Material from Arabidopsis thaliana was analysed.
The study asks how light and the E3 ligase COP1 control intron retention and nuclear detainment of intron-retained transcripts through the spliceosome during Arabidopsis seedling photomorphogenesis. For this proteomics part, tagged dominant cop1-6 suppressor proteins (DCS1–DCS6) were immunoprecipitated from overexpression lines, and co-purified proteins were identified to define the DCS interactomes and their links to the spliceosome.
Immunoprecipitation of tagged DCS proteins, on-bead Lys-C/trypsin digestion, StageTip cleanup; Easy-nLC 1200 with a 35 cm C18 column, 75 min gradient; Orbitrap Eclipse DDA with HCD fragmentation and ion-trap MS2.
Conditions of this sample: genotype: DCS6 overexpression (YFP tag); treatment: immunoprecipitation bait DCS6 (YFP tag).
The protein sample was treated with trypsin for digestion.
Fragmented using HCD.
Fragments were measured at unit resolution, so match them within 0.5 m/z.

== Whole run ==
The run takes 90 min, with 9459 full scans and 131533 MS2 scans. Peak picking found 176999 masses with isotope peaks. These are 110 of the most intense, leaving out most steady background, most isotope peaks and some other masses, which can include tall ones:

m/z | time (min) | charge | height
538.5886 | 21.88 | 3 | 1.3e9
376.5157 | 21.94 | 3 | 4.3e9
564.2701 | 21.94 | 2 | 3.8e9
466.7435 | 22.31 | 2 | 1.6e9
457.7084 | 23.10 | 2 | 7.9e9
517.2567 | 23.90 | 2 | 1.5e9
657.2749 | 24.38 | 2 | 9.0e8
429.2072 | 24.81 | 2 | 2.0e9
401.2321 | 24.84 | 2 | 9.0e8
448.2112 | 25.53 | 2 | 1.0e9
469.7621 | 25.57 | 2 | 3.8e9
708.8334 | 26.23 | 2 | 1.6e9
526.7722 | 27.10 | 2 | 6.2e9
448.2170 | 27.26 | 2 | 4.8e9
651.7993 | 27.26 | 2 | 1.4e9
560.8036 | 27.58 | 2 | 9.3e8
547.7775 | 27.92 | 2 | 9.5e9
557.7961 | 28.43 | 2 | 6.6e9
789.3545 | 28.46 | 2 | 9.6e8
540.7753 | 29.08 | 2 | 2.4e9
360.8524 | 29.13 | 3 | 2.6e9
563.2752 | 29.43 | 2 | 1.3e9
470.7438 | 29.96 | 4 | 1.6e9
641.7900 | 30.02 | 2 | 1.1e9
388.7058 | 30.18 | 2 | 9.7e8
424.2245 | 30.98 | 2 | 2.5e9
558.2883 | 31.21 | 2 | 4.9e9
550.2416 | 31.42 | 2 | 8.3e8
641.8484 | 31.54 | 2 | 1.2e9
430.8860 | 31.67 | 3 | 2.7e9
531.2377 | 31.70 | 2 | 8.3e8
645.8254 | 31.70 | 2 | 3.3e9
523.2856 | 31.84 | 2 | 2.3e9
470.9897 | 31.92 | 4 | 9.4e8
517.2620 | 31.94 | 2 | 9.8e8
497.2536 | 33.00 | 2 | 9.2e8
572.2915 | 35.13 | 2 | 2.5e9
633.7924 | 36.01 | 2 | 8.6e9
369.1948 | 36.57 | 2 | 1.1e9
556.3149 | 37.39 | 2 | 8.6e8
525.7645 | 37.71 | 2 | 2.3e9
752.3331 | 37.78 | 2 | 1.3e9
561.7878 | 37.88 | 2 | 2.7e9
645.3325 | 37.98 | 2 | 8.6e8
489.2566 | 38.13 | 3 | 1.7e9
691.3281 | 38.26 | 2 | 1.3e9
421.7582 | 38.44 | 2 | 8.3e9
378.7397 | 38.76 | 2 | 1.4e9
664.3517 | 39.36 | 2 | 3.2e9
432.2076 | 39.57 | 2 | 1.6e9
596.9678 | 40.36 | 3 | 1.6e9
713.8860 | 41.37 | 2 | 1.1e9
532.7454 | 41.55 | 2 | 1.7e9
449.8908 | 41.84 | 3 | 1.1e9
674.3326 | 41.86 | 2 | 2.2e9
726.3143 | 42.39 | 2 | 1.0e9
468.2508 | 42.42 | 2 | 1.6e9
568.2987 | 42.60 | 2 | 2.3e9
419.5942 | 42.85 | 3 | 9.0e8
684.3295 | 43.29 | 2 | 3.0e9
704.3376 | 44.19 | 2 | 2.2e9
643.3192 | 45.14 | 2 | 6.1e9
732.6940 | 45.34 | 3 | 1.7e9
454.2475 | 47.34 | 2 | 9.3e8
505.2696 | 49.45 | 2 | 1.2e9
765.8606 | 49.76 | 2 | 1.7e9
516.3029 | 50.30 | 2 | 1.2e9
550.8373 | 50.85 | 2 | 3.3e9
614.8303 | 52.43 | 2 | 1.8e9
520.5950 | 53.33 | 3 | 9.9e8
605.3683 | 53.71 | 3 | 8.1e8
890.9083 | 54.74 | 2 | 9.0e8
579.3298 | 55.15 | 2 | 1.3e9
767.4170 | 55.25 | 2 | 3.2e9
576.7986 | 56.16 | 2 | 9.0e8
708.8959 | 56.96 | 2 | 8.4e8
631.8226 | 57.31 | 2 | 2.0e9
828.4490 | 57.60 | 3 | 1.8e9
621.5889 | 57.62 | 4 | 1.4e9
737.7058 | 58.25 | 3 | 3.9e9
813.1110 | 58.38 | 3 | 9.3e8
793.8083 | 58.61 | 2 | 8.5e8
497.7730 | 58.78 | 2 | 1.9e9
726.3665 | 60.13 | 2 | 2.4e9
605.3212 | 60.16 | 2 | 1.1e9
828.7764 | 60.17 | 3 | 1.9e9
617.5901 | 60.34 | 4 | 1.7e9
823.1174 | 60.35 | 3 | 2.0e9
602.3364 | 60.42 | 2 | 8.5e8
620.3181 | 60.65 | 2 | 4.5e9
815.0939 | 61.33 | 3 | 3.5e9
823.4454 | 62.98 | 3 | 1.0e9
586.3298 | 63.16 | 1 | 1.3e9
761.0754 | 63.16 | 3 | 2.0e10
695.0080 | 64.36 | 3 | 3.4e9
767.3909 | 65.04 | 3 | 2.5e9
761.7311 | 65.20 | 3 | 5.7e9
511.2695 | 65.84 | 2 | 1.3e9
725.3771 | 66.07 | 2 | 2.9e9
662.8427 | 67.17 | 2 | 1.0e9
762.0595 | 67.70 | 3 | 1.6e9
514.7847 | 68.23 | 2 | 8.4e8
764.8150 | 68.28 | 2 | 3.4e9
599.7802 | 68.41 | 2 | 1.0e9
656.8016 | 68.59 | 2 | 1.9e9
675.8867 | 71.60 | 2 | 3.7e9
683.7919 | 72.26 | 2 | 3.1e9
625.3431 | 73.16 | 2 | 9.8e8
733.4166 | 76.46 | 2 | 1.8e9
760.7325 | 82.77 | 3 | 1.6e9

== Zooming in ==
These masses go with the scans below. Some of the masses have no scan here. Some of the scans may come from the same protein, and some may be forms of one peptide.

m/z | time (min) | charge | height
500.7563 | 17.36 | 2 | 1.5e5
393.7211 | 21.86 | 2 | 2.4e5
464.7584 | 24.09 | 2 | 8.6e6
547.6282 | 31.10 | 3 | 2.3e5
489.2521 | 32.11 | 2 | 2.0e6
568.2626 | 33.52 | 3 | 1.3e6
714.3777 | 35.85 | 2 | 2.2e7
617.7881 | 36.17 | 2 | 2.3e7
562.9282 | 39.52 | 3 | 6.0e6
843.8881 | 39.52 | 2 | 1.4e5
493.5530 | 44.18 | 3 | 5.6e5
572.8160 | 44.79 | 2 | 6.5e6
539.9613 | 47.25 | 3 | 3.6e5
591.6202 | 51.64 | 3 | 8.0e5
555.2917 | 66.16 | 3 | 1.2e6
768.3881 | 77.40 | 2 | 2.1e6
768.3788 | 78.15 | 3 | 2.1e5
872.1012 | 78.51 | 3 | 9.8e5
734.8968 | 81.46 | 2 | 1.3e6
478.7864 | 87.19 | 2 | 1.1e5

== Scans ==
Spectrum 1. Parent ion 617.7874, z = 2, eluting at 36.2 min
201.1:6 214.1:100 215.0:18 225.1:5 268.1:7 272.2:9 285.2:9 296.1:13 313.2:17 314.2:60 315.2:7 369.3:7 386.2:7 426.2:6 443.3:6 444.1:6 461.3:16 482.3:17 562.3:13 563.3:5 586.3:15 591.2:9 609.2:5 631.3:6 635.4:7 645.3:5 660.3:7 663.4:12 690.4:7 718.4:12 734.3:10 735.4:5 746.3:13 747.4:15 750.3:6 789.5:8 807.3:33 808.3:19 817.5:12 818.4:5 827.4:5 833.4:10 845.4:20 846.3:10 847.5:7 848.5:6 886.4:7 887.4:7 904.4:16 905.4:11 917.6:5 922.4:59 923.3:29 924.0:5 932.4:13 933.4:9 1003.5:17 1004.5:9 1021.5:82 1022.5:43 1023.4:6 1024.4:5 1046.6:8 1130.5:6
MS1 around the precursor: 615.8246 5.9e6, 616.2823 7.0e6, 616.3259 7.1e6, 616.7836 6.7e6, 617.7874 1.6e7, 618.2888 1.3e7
Peak identities:
214.1	b2
285.2	a3
296.1	y3-H2O or b3-NH3
313.2	b3
314.2	y3
443.3	y4-H2O
461.3	y4
562.3	y5
563.3	y5 isotope
645.3	y6-H2O
663.4	y6
750.3	y7
789.5	y8-H2O
807.3	y8
808.3	y8 isotope
904.4	b9-NH3 or y9-H2O
922.4	y9
923.3	y9 isotope
1003.5	y10-H2O
1004.5	y10-H2O isotope
1021.5	y10
1022.5	y10 isotope
Sequence: NVVDGSTTFHSA (confidence 0.99)
Protein: Pectinesterase/pectinesterase inhibitor 3 (PME3, O49006) (or a close relative)

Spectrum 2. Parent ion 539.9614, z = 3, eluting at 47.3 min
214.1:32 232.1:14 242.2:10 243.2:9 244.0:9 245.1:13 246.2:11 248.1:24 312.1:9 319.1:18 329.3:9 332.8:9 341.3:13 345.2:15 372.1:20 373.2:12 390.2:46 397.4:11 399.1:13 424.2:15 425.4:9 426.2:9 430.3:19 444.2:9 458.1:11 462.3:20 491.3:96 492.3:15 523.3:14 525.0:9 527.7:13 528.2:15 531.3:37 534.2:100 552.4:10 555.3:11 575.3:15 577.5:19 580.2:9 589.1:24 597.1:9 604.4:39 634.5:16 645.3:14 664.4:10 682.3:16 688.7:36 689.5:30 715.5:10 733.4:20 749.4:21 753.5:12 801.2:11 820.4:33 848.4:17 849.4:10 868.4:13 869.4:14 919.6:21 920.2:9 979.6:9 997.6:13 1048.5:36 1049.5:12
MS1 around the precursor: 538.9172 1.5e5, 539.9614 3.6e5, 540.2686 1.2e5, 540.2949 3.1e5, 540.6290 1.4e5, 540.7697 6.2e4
Peak identities:
214.1	a2
242.2	b2
248.1	y2
312.1	b3-NH3
319.1	y3
329.3	b3
390.2	y4
424.2	b4-H2O
491.3	y5
492.3	y5 isotope
525.0	y10 2+
534.2	precursor-H2O 3+
552.4	b5-H2O
555.3	b10-H2O 2+
589.1	y11 2+
604.4	y6
645.3	y12 2+
682.3	b6-NH3
688.7	y13 2+
733.4	y7
848.4	y8
849.4	y8 isotope
919.6	y9
1048.5	y10
1049.5	y10 isotope
Sequence: QLSLKEADEITAATK (confidence 0.99)
Protein: Acyl carrier protein 2, chloroplastic (ACP2, P25701) (or a close relative)

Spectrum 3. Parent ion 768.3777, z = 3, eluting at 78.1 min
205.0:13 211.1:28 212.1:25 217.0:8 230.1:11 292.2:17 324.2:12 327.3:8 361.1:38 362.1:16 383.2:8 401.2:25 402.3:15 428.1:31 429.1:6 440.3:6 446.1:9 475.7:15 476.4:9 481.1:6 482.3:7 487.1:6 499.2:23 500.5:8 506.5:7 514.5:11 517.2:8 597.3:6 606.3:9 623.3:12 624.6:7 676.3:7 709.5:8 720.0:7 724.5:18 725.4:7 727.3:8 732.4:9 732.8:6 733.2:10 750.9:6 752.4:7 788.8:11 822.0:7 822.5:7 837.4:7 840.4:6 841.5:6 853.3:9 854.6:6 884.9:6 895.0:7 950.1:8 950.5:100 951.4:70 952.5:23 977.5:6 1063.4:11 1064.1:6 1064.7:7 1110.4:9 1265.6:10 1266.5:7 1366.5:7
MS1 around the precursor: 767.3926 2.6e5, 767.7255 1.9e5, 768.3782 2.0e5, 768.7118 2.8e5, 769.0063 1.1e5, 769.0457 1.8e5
Peak identities:
217.0	b2
361.1	y2
428.1	b4-H2O
446.1	b4
475.7	y7 2+
499.2	b5-H2O
517.2	b5
597.3	b6-NH3
606.3	y4-NH3
623.3	y4
727.3	b7
732.4	y12 2+
752.4	y5
788.8	y13 2+
840.4	b8
853.3	y6
950.5	y7
951.4	y7 isotope
1063.4	y8
1265.6	y10
1266.5	y10 isotope
1366.5	y11
Sequence: DTQTAPILPTSDLPTEFDWR (confidence 0.99)
Protein: Probable cysteine protease RD19C (RD19C, Q9SUL1)

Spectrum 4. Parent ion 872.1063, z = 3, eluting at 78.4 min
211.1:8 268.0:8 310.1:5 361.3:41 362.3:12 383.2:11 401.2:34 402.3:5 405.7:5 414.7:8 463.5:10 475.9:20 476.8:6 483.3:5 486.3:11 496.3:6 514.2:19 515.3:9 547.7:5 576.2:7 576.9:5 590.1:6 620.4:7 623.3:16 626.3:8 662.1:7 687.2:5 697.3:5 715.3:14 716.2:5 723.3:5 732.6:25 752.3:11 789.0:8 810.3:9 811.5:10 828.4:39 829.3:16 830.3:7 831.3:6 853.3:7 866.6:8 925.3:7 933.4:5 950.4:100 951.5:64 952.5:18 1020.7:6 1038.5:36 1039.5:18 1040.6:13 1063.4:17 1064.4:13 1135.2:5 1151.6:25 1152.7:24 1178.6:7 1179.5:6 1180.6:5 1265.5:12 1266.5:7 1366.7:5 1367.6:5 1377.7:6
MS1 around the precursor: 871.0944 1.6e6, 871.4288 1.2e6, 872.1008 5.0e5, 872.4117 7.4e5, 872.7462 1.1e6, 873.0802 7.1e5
Relative to scan 3, this peptide measures about 311.19 Da heavier. Shared peaks include scan 3's y6, y7, y7 2+, y8, y10, y11, y12 2+ and y13 2+. Shifted by that mass: that scan's b5 to 828.4 (b8 here), b7 to 1038.5 (b10 here), b8 to 1151.6 (b11 here).
Peak identities:
211.1	b2
361.3	y2
362.3	y2 isotope
463.5	b9 2+
475.9	y7 2+
623.3	y4
723.3	y12-H2O 2+
732.6	y12 2+
752.3	y5
789.0	y13 2+
810.3	b8-H2O
828.4	b8
829.3	b8 isotope
853.3	y6
925.3	b9
933.4	y7-NH3
950.4	y7
951.5	y7 isotope
1038.5	b10
1039.5	b10 isotope
1063.4	y8
1064.4	y8 isotope
1151.6	b11
1178.6	y9
1179.5	y9 isotope
1265.5	y10
1266.5	y10 isotope
1366.7	y11
1367.6	y11 isotope
Sequence: LPTDTQTAPILPTSDLPTEFDWR (confidence 0.99)
Protein: Probable cysteine protease RD19C (RD19C, Q9SUL1)

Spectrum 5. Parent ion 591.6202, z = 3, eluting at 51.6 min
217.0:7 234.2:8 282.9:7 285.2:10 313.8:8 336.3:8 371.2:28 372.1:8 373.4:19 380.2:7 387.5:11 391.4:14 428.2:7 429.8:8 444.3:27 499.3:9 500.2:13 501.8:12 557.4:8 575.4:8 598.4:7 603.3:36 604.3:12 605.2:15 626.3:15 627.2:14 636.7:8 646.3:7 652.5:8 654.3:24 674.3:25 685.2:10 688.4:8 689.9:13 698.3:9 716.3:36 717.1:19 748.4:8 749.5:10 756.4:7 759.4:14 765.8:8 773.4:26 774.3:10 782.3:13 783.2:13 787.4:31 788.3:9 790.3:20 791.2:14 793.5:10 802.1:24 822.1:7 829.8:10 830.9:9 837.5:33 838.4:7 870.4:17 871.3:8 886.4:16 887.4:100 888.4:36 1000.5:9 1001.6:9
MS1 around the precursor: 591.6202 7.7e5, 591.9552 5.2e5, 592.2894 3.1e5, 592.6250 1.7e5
Peak identities:
217.0	y2-NH3
234.2	y2
313.8	b6 2+
371.2	y3
372.1	y3 isotope
500.2	y4-H2O
605.2	y5
626.3	b6
716.3	y12 2+
756.4	b7-NH3
773.4	b7 or y13 2+
790.3	y7
802.1	y14 2+
837.5	y15 2+
886.4	b8
887.4	y8
888.4	y8 isotope
1000.5	y9
Sequence: VAGNFHFIPGQSFHQS (confidence 0.99)
Protein: Endoplasmic reticulum vesicle transporter protein (At1g22200, A0A178WAG4)

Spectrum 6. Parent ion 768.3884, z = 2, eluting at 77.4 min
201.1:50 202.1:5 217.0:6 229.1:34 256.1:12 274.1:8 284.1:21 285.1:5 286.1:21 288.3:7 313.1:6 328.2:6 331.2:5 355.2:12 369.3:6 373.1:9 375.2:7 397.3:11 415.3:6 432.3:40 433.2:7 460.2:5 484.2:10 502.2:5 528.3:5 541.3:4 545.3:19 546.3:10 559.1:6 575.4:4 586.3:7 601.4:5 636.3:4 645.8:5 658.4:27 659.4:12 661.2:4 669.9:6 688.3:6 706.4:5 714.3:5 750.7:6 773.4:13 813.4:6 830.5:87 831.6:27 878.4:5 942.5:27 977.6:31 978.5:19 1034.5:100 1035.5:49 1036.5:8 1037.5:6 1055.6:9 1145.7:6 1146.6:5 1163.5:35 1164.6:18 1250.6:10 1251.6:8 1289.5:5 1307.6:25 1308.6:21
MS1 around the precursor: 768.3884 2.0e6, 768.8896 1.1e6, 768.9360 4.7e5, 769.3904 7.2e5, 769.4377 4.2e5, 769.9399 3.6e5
Peak identities:
201.1	a2
229.1	b2
286.1	b3
288.3	y2
355.2	b4-H2O
373.1	b4
375.2	y3
415.3	y4-NH3
432.3	y4
433.2	y4 isotope
484.2	b5-H2O
502.2	b5
528.3	y5-NH3
541.3	b6-H2O
545.3	y5
559.1	b6
658.4	y6
659.4	y6 isotope
688.3	b7-H2O
706.4	b7
773.4	y7
813.4	y8-NH3
830.5	y8
831.6	y8 isotope
878.4	b9
977.6	y9
978.5	y9 isotope
1034.5	y10
1035.5	y10 isotope
1145.7	y11-H2O
1163.5	y11
1164.6	y11 isotope
1250.6	y12
1251.6	y12 isotope
1289.5	y13-H2O
1307.6	y13
1308.6	y13 isotope
Sequence: DLGSEGFGDLLGSIR (confidence 0.99)
Protein: NAD-capped RNA hydrolase DXO1 (DXO1, Q8RY73)

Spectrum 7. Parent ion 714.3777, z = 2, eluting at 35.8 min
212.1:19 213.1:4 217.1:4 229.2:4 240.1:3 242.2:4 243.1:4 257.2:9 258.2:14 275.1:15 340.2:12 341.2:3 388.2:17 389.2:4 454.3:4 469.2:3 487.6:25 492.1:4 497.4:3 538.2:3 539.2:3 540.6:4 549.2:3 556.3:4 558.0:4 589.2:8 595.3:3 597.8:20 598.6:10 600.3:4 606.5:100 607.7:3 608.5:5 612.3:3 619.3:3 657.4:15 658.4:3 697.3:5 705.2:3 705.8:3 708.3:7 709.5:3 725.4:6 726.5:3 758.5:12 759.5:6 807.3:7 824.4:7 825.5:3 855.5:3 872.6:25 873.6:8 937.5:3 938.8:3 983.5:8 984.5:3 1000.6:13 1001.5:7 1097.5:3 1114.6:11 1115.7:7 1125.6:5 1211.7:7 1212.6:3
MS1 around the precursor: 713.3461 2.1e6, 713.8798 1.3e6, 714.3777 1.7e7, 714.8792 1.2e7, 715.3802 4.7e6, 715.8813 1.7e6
Peak identities:
217.1	b2
257.2	y2-H2O
258.2	y2-NH3
275.1	y2
388.2	y3
389.2	y3 isotope
538.2	b5-H2O
556.3	b5
558.0	y10 2+
600.3	y5
606.5	y11 2+
657.4	y6
658.4	y6 isotope
758.5	y7
759.5	y7 isotope
855.5	y8-NH3
872.6	y8
873.6	y8 isotope
983.5	y9-NH3
984.5	y9-NH3 isotope
1000.6	y9
1001.5	y9 isotope
1097.5	y10-NH3
1114.6	y10
1115.7	y10 isotope
1211.7	y11
1212.6	y11 isotope
Sequence: TDPNQNTGIVIQK (confidence 0.99)
Protein: Pectinesterase/pectinesterase inhibitor 3 (PME3, O49006)

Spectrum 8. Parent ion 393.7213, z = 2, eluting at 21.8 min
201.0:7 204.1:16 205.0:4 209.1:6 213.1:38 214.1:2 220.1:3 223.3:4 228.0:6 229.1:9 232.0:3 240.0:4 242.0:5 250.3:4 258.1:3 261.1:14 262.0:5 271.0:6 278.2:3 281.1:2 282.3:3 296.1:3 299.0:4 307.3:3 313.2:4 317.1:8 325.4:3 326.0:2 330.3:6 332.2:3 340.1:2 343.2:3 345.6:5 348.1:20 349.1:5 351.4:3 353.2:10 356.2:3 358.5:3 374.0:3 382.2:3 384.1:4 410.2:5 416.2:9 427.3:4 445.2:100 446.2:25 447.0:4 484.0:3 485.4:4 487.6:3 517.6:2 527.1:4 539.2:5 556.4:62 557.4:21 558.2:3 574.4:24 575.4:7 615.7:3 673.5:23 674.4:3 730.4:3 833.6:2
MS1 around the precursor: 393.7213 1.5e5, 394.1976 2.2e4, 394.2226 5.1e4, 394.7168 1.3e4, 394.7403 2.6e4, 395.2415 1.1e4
Peak identities:
204.1	y2
213.1	b2
261.1	y3
348.1	y4
445.2	y5
446.2	y5 isotope
574.4	y6
575.4	y6 isotope
673.5	y7
674.4	y7 isotope
Sequence: LVEPSGGK (confidence 0.99)
Protein: ABC transporter C family member 14 (ABCC14, Q9LZJ5) (or a close relative)

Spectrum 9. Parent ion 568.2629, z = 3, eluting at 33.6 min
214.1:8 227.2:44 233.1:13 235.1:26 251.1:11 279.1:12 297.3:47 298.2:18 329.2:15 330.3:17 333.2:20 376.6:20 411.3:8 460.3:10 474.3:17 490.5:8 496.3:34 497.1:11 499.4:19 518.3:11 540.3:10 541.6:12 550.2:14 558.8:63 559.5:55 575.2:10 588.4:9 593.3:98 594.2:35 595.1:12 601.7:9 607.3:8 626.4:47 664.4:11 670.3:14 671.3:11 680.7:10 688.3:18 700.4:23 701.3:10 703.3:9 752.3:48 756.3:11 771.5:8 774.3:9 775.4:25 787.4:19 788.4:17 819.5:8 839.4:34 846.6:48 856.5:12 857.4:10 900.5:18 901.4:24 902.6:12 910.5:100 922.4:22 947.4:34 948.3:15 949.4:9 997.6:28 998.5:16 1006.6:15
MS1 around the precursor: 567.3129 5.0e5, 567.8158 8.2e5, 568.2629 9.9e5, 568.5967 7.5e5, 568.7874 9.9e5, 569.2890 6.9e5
Peak identities:
214.1	y2-H2O
297.3	y5 2+
333.2	y3
474.3	b9 2+
496.3	y4
497.1	y4 isotope
593.3	y5
594.2	y5 isotope
703.3	b7
756.3	y6
947.4	b9
948.3	b9 isotope
Sequence: AGGLM(ox)KEEDYPYTGR (confidence 0.90)
Protein: Probable cysteine protease RD19C (RD19C, Q9SUL1)

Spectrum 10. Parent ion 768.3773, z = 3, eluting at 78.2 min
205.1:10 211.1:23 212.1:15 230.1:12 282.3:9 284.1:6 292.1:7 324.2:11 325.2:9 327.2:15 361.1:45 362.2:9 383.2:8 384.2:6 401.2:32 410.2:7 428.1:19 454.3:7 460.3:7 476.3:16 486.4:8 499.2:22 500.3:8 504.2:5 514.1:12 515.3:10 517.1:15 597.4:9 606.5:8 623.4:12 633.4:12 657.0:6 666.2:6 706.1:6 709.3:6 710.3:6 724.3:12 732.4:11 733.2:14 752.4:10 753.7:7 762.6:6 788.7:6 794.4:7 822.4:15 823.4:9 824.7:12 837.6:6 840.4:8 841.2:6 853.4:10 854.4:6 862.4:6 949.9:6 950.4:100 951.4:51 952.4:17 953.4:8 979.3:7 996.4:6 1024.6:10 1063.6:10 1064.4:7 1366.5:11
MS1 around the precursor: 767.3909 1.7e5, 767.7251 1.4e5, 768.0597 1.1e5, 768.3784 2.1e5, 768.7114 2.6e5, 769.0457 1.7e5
Same precursor as scan 3 and at about the same time. The peaks in common include that scan's y4, y5, y6, y7, y8, y11, y12 2+ and y13 2+.
Peak identities:
327.2	b3-H2O
361.1	y2
362.2	y2 isotope
428.1	b4-H2O
476.3	y3
499.2	b5-H2O
500.3	b5-H2O isotope
517.1	b5
597.4	b6-NH3
623.4	y4
633.4	y10 2+
709.3	b7-H2O
710.3	b7-NH3
732.4	y12 2+
752.4	y5
762.6	precursor-H2O 3+
788.7	y13 2+
822.4	b8-H2O
823.4	b8-H2O isotope
840.4	b8
853.4	y6
854.4	y6 isotope
950.4	y7
951.4	y7 isotope
1063.6	y8
1366.5	y11
Sequence: DTQTAPILPTSDLPTEFDWR (confidence 0.99)
Protein: Probable cysteine protease RD19C (RD19C, Q9SUL1)

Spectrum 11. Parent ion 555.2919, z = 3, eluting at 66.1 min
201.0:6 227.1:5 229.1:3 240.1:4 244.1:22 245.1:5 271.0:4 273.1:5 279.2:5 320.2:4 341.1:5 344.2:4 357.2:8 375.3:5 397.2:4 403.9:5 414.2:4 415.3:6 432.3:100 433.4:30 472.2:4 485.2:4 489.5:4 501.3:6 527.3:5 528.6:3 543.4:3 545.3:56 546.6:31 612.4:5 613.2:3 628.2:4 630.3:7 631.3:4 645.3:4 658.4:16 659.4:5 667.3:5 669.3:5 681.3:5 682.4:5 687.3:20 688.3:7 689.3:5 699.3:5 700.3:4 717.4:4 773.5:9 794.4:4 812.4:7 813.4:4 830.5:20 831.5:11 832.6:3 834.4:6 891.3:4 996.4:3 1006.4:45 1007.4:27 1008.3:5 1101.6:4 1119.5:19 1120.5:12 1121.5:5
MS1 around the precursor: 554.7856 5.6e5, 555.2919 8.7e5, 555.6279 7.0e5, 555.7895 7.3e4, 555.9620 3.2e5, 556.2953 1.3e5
Compared with scan 6, this peptide measures about 128.09 Da heavier. Recurring here: that scan's y3, y4, y5, y6, y7 and y8. Moved by the same mass: that scan's b4 to 501.3 (b5 here), b5 to 630.3 (b6 here), b6 to 687.3 (b7 here), b7 to 834.4 (b8 here), b9 to 1006.4 (b10 here).
Peak identities:
227.1	b2-NH3
244.1	b2
344.2	b7 2+
375.3	y3
397.2	b4-NH3
432.3	y4
433.4	y4 isotope
501.3	b5
527.3	y5-H2O
545.3	y5
630.3	b6
658.4	y6
669.3	b7-H2O
687.3	b7
688.3	b7 isotope
773.5	y7
812.4	y8-H2O
830.5	y8
831.5	y8 isotope
834.4	b8
891.3	b9
1006.4	b10
1007.4	b10 isotope
1101.6	b11-H2O
1119.5	b11
1120.5	b11 isotope
Sequence: KDLGSEGFGDLLGSIR (confidence 0.99)
Protein: NAD-capped RNA hydrolase DXO1 (DXO1, Q8RY73)

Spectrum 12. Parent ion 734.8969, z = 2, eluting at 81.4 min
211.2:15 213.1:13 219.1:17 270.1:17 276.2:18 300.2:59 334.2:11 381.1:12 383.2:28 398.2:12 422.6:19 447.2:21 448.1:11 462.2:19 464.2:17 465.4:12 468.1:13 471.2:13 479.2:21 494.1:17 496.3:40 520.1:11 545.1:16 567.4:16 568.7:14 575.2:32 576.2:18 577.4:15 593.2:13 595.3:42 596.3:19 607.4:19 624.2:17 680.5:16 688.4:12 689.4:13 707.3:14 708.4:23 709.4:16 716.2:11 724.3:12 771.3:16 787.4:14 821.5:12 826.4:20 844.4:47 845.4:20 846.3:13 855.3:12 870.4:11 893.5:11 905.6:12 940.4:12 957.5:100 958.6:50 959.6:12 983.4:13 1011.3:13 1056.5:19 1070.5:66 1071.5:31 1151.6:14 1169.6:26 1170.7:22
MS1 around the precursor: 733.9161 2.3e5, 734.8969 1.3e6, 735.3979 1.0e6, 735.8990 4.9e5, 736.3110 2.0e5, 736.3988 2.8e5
Peak identities:
300.2	y3 or b2
447.2	b3
575.2	b4
826.4	b7-H2O
844.4	b7
845.4	b7 isotope
940.4	b8-NH3
957.5	b8
958.6	b8 isotope
1070.5	b9
1071.5	b9 isotope
1151.6	b10-H2O or y11-H2O
1169.6	y11 or b10
Sequence: IWM(ox)QPGDLIVLPA (confidence 0.75); else IW(ox)MQPGDLIVLPA (confidence 0.20)
Localization is not certain.
Protein: Acireductone dioxygenase 4 (ARD4, Q8H185)

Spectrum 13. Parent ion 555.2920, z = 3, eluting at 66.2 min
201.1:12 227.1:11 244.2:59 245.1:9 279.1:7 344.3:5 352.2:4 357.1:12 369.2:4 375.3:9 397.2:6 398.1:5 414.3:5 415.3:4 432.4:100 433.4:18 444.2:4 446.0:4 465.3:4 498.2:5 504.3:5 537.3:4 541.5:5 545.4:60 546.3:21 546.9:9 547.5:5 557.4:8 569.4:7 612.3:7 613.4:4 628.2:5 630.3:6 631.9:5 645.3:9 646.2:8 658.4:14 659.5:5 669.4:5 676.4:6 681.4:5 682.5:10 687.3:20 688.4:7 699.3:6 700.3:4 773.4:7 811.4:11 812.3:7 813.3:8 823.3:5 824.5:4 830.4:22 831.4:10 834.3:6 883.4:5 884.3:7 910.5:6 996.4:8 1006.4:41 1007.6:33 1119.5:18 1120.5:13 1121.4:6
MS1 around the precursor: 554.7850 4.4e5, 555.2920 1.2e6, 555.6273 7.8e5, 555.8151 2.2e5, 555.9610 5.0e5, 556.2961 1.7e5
Same precursor as scan 11 and at about the same time. The peaks in common include that scan's b10, b11, y3, y4, y5, y6, y7 and y8.
Peak identities:
227.1	b2-NH3
244.2	b2
344.3	b7 2+
357.1	b3
375.3	y3
397.2	b4-NH3
432.4	y4
433.4	y4 isotope
545.4	y5
546.3	y5 isotope
612.3	b6-H2O
630.3	b6
645.3	b13 2+ or y13-H2O 2+
658.4	y6
659.5	y6 isotope
669.4	b7-H2O
687.3	b7
688.4	b7 isotope
773.4	y7
830.4	y8
831.4	y8 isotope
834.3	b8
1006.4	b10
1007.6	b10 isotope
1119.5	b11
1120.5	b11 isotope
Sequence: KDLGSEGFGDLLGSIR (confidence 0.99)
Protein: NAD-capped RNA hydrolase DXO1 (DXO1, Q8RY73)

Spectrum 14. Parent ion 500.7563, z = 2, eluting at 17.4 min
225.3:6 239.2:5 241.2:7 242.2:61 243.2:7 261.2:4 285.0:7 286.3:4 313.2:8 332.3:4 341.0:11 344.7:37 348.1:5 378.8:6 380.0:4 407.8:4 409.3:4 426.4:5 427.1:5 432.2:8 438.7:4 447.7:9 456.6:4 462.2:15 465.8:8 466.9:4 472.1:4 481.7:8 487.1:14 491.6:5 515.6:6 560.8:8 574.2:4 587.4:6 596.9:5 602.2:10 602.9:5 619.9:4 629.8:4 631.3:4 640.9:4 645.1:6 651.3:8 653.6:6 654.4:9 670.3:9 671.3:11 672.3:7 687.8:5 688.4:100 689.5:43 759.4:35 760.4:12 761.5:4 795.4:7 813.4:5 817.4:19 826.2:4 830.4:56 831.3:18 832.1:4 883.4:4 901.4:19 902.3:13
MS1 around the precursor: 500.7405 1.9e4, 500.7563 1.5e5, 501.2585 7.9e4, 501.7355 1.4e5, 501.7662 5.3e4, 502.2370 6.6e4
Peak identities:
242.2	b3
261.2	y2
313.2	b4
344.7	y6 2+
462.2	y4
574.2	y5-NH3
670.3	y6-H2O
671.3	y6-NH3
688.4	y6
689.5	y6 isotope
759.4	y7
760.4	y7 isotope
813.4	y8-NH3
830.4	y8
831.3	y8 isotope
883.4	y9-H2O
901.4	y9
902.3	y9 isotope
Sequence: VAAAPENSNK (confidence 0.99)
Protein: Pectinesterase/pectinesterase inhibitor 3 (PME3, O49006)

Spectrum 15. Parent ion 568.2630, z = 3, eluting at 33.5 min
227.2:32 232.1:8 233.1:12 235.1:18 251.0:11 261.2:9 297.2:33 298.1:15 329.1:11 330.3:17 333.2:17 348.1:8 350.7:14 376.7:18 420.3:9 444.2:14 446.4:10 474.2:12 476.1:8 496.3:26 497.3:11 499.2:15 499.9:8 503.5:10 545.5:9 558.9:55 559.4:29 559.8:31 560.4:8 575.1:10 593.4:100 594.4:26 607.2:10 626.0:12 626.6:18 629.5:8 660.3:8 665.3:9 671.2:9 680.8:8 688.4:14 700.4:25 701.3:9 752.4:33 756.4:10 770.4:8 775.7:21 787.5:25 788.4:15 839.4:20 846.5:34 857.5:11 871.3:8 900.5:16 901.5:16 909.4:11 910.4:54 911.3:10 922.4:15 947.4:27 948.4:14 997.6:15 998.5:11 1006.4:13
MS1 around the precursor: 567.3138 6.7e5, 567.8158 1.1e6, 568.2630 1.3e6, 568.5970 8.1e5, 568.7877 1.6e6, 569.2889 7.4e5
The same precursor as scan 9 and at about the same time. Shared peaks include that scan's b9, b9 2+, y3, y4, y5, y5 2+ and y6.
Peak identities:
232.1	y2
297.2	y5 2+
333.2	y3
446.4	b5
474.2	b9 2+
496.3	y4
497.3	y4 isotope
593.4	y5
594.4	y5 isotope
629.5	y10 2+
756.4	y6
871.3	y7
947.4	b9
948.4	b9 isotope
Sequence: AGGLM(ox)KEEDYPYTGR (confidence 0.99)
Protein: Probable cysteine protease RD19C (RD19C, Q9SUL1)

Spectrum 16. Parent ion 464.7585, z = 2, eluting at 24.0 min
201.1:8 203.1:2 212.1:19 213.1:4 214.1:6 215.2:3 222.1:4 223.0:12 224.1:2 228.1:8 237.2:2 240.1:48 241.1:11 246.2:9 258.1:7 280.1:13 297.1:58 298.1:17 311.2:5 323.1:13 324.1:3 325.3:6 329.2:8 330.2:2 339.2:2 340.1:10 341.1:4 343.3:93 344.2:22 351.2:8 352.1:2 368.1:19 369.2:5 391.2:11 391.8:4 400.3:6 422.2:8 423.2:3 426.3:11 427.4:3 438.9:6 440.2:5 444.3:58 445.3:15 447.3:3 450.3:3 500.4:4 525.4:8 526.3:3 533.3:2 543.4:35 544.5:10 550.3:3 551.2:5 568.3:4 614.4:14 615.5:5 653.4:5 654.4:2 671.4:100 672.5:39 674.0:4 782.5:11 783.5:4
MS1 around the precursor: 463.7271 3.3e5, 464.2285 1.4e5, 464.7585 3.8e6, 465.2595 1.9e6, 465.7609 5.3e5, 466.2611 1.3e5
Peak identities:
240.1	b2-H2O
246.2	y2
258.1	b2
297.1	b3-H2O
325.3	y3-H2O
343.3	y3
368.1	b4-H2O
400.3	y8 2+
426.3	y4-H2O
444.3	y4
445.3	y4 isotope
525.4	y5-H2O
543.4	y5
544.5	y5 isotope
568.3	b6-H2O
614.4	y6
615.5	y6 isotope
653.4	y7-H2O
671.4	y7
672.5	y7 isotope
782.5	b8 or y8-NH3
Sequence: EQGAVTPVK (confidence 0.85); else QEGAVTPVK (confidence 0.10)
Another sequence also explains some of the peaks.
Protein: Probable cysteine protease RD19C (RD19C, Q9SUL1)

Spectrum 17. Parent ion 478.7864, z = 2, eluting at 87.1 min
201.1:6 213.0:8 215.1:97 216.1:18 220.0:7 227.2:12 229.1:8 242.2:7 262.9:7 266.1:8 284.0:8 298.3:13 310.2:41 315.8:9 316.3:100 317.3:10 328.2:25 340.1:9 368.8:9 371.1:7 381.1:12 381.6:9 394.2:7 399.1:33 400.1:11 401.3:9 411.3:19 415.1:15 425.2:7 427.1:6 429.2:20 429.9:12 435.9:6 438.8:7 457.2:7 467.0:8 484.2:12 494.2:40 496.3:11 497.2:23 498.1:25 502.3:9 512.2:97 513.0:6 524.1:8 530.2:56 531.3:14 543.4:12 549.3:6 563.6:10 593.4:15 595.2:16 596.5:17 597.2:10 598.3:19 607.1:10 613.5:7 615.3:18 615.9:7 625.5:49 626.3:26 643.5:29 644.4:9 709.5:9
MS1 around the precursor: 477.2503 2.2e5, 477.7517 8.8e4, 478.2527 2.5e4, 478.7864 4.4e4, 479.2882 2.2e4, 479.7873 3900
Peak identities:
201.1	a2
298.3	b3-H2O or y3-H2O
316.3	y3 or b3
411.3	b4-H2O
415.1	y4
429.2	b4
Sequence: VESLLVSPI (confidence 0.30)
Protein: Probable pre-mRNA-splicing factor ATP-dependent RNA helicase DEAH2 (At3g62310, Q9LZQ9) (or a close relative), if the peptide is right

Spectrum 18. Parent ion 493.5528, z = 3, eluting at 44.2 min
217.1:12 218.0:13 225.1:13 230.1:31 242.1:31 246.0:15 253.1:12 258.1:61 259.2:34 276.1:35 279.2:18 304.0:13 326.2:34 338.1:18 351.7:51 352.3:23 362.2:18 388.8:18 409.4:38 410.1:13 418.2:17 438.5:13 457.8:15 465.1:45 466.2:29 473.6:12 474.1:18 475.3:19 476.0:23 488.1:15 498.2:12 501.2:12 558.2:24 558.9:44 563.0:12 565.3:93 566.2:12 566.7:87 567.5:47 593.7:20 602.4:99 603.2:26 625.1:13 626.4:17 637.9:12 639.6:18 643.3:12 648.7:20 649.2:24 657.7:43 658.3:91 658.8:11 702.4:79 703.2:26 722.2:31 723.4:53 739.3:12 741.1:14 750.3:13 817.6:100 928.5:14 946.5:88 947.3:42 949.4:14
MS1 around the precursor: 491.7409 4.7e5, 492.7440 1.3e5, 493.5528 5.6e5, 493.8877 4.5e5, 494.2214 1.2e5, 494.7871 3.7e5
Peak identities:
258.1	b2-H2O
276.1	b2
351.7	y5 2+
409.4	y6 2+
418.2	y3
457.8	b7 2+
474.1	y7 2+
565.3	y4
566.2	y4 isotope
566.7	y8 2+
602.4	y9 2+
702.4	y5
703.2	y5 isotope
946.5	y7
947.3	y7 isotope
Sequence: FQAWEDHFNER (confidence 0.99)
Protein: ABC transporter C family member 14 (ABCC14, Q9LZJ5)

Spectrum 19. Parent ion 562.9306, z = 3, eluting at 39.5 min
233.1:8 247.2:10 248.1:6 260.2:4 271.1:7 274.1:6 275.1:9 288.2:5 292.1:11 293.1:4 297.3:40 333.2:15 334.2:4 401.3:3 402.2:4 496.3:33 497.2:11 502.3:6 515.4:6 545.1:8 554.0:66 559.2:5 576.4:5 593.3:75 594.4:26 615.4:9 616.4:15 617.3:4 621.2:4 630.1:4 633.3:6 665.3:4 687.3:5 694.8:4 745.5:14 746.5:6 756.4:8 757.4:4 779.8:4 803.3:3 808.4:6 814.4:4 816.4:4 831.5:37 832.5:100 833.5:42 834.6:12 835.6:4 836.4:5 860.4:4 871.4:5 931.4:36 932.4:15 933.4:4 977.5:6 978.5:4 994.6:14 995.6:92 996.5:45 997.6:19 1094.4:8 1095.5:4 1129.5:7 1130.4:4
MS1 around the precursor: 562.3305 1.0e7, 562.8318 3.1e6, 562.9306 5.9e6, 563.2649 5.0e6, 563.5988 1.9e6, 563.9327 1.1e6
Against scan 9, this peptide measures about 16.00 Da lighter. Recurring here: that scan's y3, y4, y5, y5 2+ and y6. Shifted by that mass: scan 9's b7 to 687.3, b9 to 931.4.
Peak identities:
297.3	y5 2+
333.2	y3
402.2	a5
496.3	y4
497.2	y4 isotope
576.4	y5-NH3
593.3	y5
594.4	y5 isotope
687.3	b7
694.8	y11 2+
756.4	y6
757.4	y6 isotope
779.8	y13 2+
808.4	y14 2+
816.4	b8
871.4	y7
931.4	b9
932.4	b9 isotope
1094.4	b10
1095.5	b10 isotope
1129.5	y9
1130.4	y9 isotope
Sequence: AGGLMKEEDYPYTGR (confidence 0.99)
Protein: Probable cysteine protease RD19C (RD19C, Q9SUL1)

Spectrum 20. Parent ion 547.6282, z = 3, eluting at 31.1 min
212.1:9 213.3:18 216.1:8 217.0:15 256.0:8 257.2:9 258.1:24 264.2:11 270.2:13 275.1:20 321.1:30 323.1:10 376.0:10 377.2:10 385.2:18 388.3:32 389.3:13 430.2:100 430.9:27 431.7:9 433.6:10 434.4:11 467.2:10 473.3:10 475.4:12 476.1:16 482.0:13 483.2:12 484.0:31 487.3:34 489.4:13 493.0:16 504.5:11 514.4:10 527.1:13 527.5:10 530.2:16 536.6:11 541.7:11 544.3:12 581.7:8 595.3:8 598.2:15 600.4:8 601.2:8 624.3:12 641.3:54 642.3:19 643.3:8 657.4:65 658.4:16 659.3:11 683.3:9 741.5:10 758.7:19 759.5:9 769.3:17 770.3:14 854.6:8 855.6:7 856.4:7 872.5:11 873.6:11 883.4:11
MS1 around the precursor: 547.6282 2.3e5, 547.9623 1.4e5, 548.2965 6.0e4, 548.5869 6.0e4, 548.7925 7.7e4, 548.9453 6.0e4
Compared with scan 7, this peptide measures about 213.12 Da heavier. Recurring here: that scan's y2, y3, y5, y6 and y8. Moved by the same mass: scan 7's b2 to 430.2 (b4 here), b5 to 769.3 (b7 here).
Peak identities:
257.2	y2-H2O
258.1	y2-NH3
264.2	b5 2+
275.1	y2
321.1	b6 2+
385.2	b7 2+
388.3	y3
430.2	b4
487.3	y4
493.0	b9 2+
527.1	b5
541.7	precursor-H2O 3+
600.4	y5
624.3	b6-NH3
641.3	b6
642.3	b6 isotope
657.4	y6
658.4	y6 isotope
769.3	b7
872.5	y8
883.4	b8
Sequence: GRTDPNQNTGIVIQK (confidence 0.99)
Protein: Pectinesterase/pectinesterase inhibitor 3 (PME3, O49006)

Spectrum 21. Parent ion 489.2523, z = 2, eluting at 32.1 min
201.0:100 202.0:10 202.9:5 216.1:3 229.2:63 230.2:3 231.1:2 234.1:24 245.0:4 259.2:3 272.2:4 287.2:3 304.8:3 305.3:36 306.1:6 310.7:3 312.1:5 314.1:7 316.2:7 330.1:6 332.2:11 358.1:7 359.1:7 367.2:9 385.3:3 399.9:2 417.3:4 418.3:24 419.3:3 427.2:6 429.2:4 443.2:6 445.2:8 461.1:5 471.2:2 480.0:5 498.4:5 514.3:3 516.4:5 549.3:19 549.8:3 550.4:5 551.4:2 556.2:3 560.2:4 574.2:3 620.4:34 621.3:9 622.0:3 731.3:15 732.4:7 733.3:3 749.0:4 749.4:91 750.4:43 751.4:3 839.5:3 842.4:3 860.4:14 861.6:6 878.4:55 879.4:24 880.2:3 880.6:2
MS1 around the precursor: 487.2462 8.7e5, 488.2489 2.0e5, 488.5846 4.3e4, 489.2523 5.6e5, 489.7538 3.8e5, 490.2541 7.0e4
Peak identities:
201.0	a2
216.1	y2-H2O
229.2	b2
234.1	y2
287.2	y3-H2O
305.3	y3
330.1	a3
358.1	b3
418.3	y4
419.3	y4 isotope
429.2	b4
549.3	y5
560.2	b5
620.4	y6
621.3	y6 isotope
749.4	y7
750.4	y7 isotope
860.4	y8-H2O
861.6	y8-H2O isotope
878.4	y8
879.4	y8 isotope
Sequence: VEEAMLASK (confidence 0.99)
Protein: Protein WEAK CHLOROPLAST MOVEMENT UNDER BLUE LIGHT 1 (WEB1, O48724)

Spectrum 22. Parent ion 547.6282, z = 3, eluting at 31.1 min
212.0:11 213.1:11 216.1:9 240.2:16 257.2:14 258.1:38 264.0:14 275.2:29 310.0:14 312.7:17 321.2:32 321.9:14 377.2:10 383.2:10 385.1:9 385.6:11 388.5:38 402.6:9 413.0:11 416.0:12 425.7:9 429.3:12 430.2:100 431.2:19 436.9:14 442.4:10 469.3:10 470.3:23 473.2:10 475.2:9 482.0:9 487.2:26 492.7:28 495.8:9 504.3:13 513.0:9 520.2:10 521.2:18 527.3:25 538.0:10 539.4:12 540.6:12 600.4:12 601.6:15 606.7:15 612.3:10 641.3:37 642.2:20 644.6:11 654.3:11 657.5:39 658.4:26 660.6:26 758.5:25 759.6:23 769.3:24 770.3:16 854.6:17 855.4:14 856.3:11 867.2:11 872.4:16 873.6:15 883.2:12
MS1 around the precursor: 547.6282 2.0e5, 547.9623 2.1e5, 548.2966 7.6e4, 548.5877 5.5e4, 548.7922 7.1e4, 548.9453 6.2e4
Same precursor as scan 20 and at about the same time. Recurring here: scan 20's b6, b6 2+, b7, b9 2+, y2, y4, y5 and y6.
Peak identities:
257.2	y2-H2O
258.1	y2-NH3
275.2	y2
321.2	b6 2+
430.2	b4
431.2	b4 isotope
436.9	y8 2+
442.4	b8 2+
469.3	y4-H2O
470.3	y4-NH3
487.2	y4
492.7	b9 2+
521.2	b10 2+
527.3	b5
600.4	y5
641.3	b6
642.2	b6 isotope
657.5	y6
758.5	y7
769.3	b7
Sequence: GRTDPNQNTGIVIQK (confidence 0.99)
Protein: Pectinesterase/pectinesterase inhibitor 3 (PME3, O49006)

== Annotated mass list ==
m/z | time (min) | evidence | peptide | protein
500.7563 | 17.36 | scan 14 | VAAAPENSNK | PME3
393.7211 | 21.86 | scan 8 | LVEPSGGK | ABCC14 (or a close relative)
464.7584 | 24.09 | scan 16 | EQGAVTPVK | RD19C
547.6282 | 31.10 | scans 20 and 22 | GRTDPNQNTGIVIQK | PME3
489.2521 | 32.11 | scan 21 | VEEAMLASK | WEB1
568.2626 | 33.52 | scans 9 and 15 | AGGLM(ox)KEEDYPYTGR | RD19C
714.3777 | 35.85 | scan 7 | TDPNQNTGIVIQK | PME3
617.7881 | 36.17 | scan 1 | NVVDGSTTFHSA | PME3 (or a close relative)
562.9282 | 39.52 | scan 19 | AGGLMKEEDYPYTGR | RD19C
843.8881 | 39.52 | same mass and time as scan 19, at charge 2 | AGGLMKEEDYPYTGR | RD19C
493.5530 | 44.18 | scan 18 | FQAWEDHFNER | ABCC14
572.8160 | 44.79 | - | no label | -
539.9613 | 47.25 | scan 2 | QLSLKEADEITAATK | ACP2 (or a close relative)
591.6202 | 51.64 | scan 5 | VAGNFHFIPGQSFHQS | Endoplasmic reticulum vesicle transporter protein (A0A178WAG4)
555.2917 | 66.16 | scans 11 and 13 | KDLGSEGFGDLLGSIR | DXO1
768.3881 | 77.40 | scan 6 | DLGSEGFGDLLGSIR | DXO1
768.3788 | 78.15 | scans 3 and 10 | DTQTAPILPTSDLPTEFDWR | RD19C
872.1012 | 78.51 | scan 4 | LPTDTQTAPILPTSDLPTEFDWR | RD19C
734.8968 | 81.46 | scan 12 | IWM(ox)QPGDLIVLPA (site uncertain) | ARD4
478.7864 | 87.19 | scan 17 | VESLLVSPI (only a guess) | At3g62310 (or a close relative), if the peptide is right

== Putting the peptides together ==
- Scans 1, 7, 14, 20 and 22: 4 peptides of Pectinesterase/pectinesterase inhibitor 3 (PME3, O49006). These scans cover residues 299-308, 349-360 and 462-476 of its 592 residues. 1 of the peptides could also come from a close relative.
- Scans 3, 4, 9, 10, 15, 16 and 19: 4 peptides of Probable cysteine protease RD19C (RD19C, Q9SUL1). These scans cover residues 125-156 and 226-240 of its 373 residues.
- Scans 6, 11 and 13: 2 peptides of NAD-capped RNA hydrolase DXO1 (DXO1, Q8RY73). These scans cover residues 267-282 of its 544 residues.
- Scans 8 and 18: 2 peptides of ABC transporter C family member 14 (ABCC14, Q9LZJ5). These scans cover residues 516-526 and 1347-1354 of its 1539 residues. 1 of the peptides could also come from a close relative.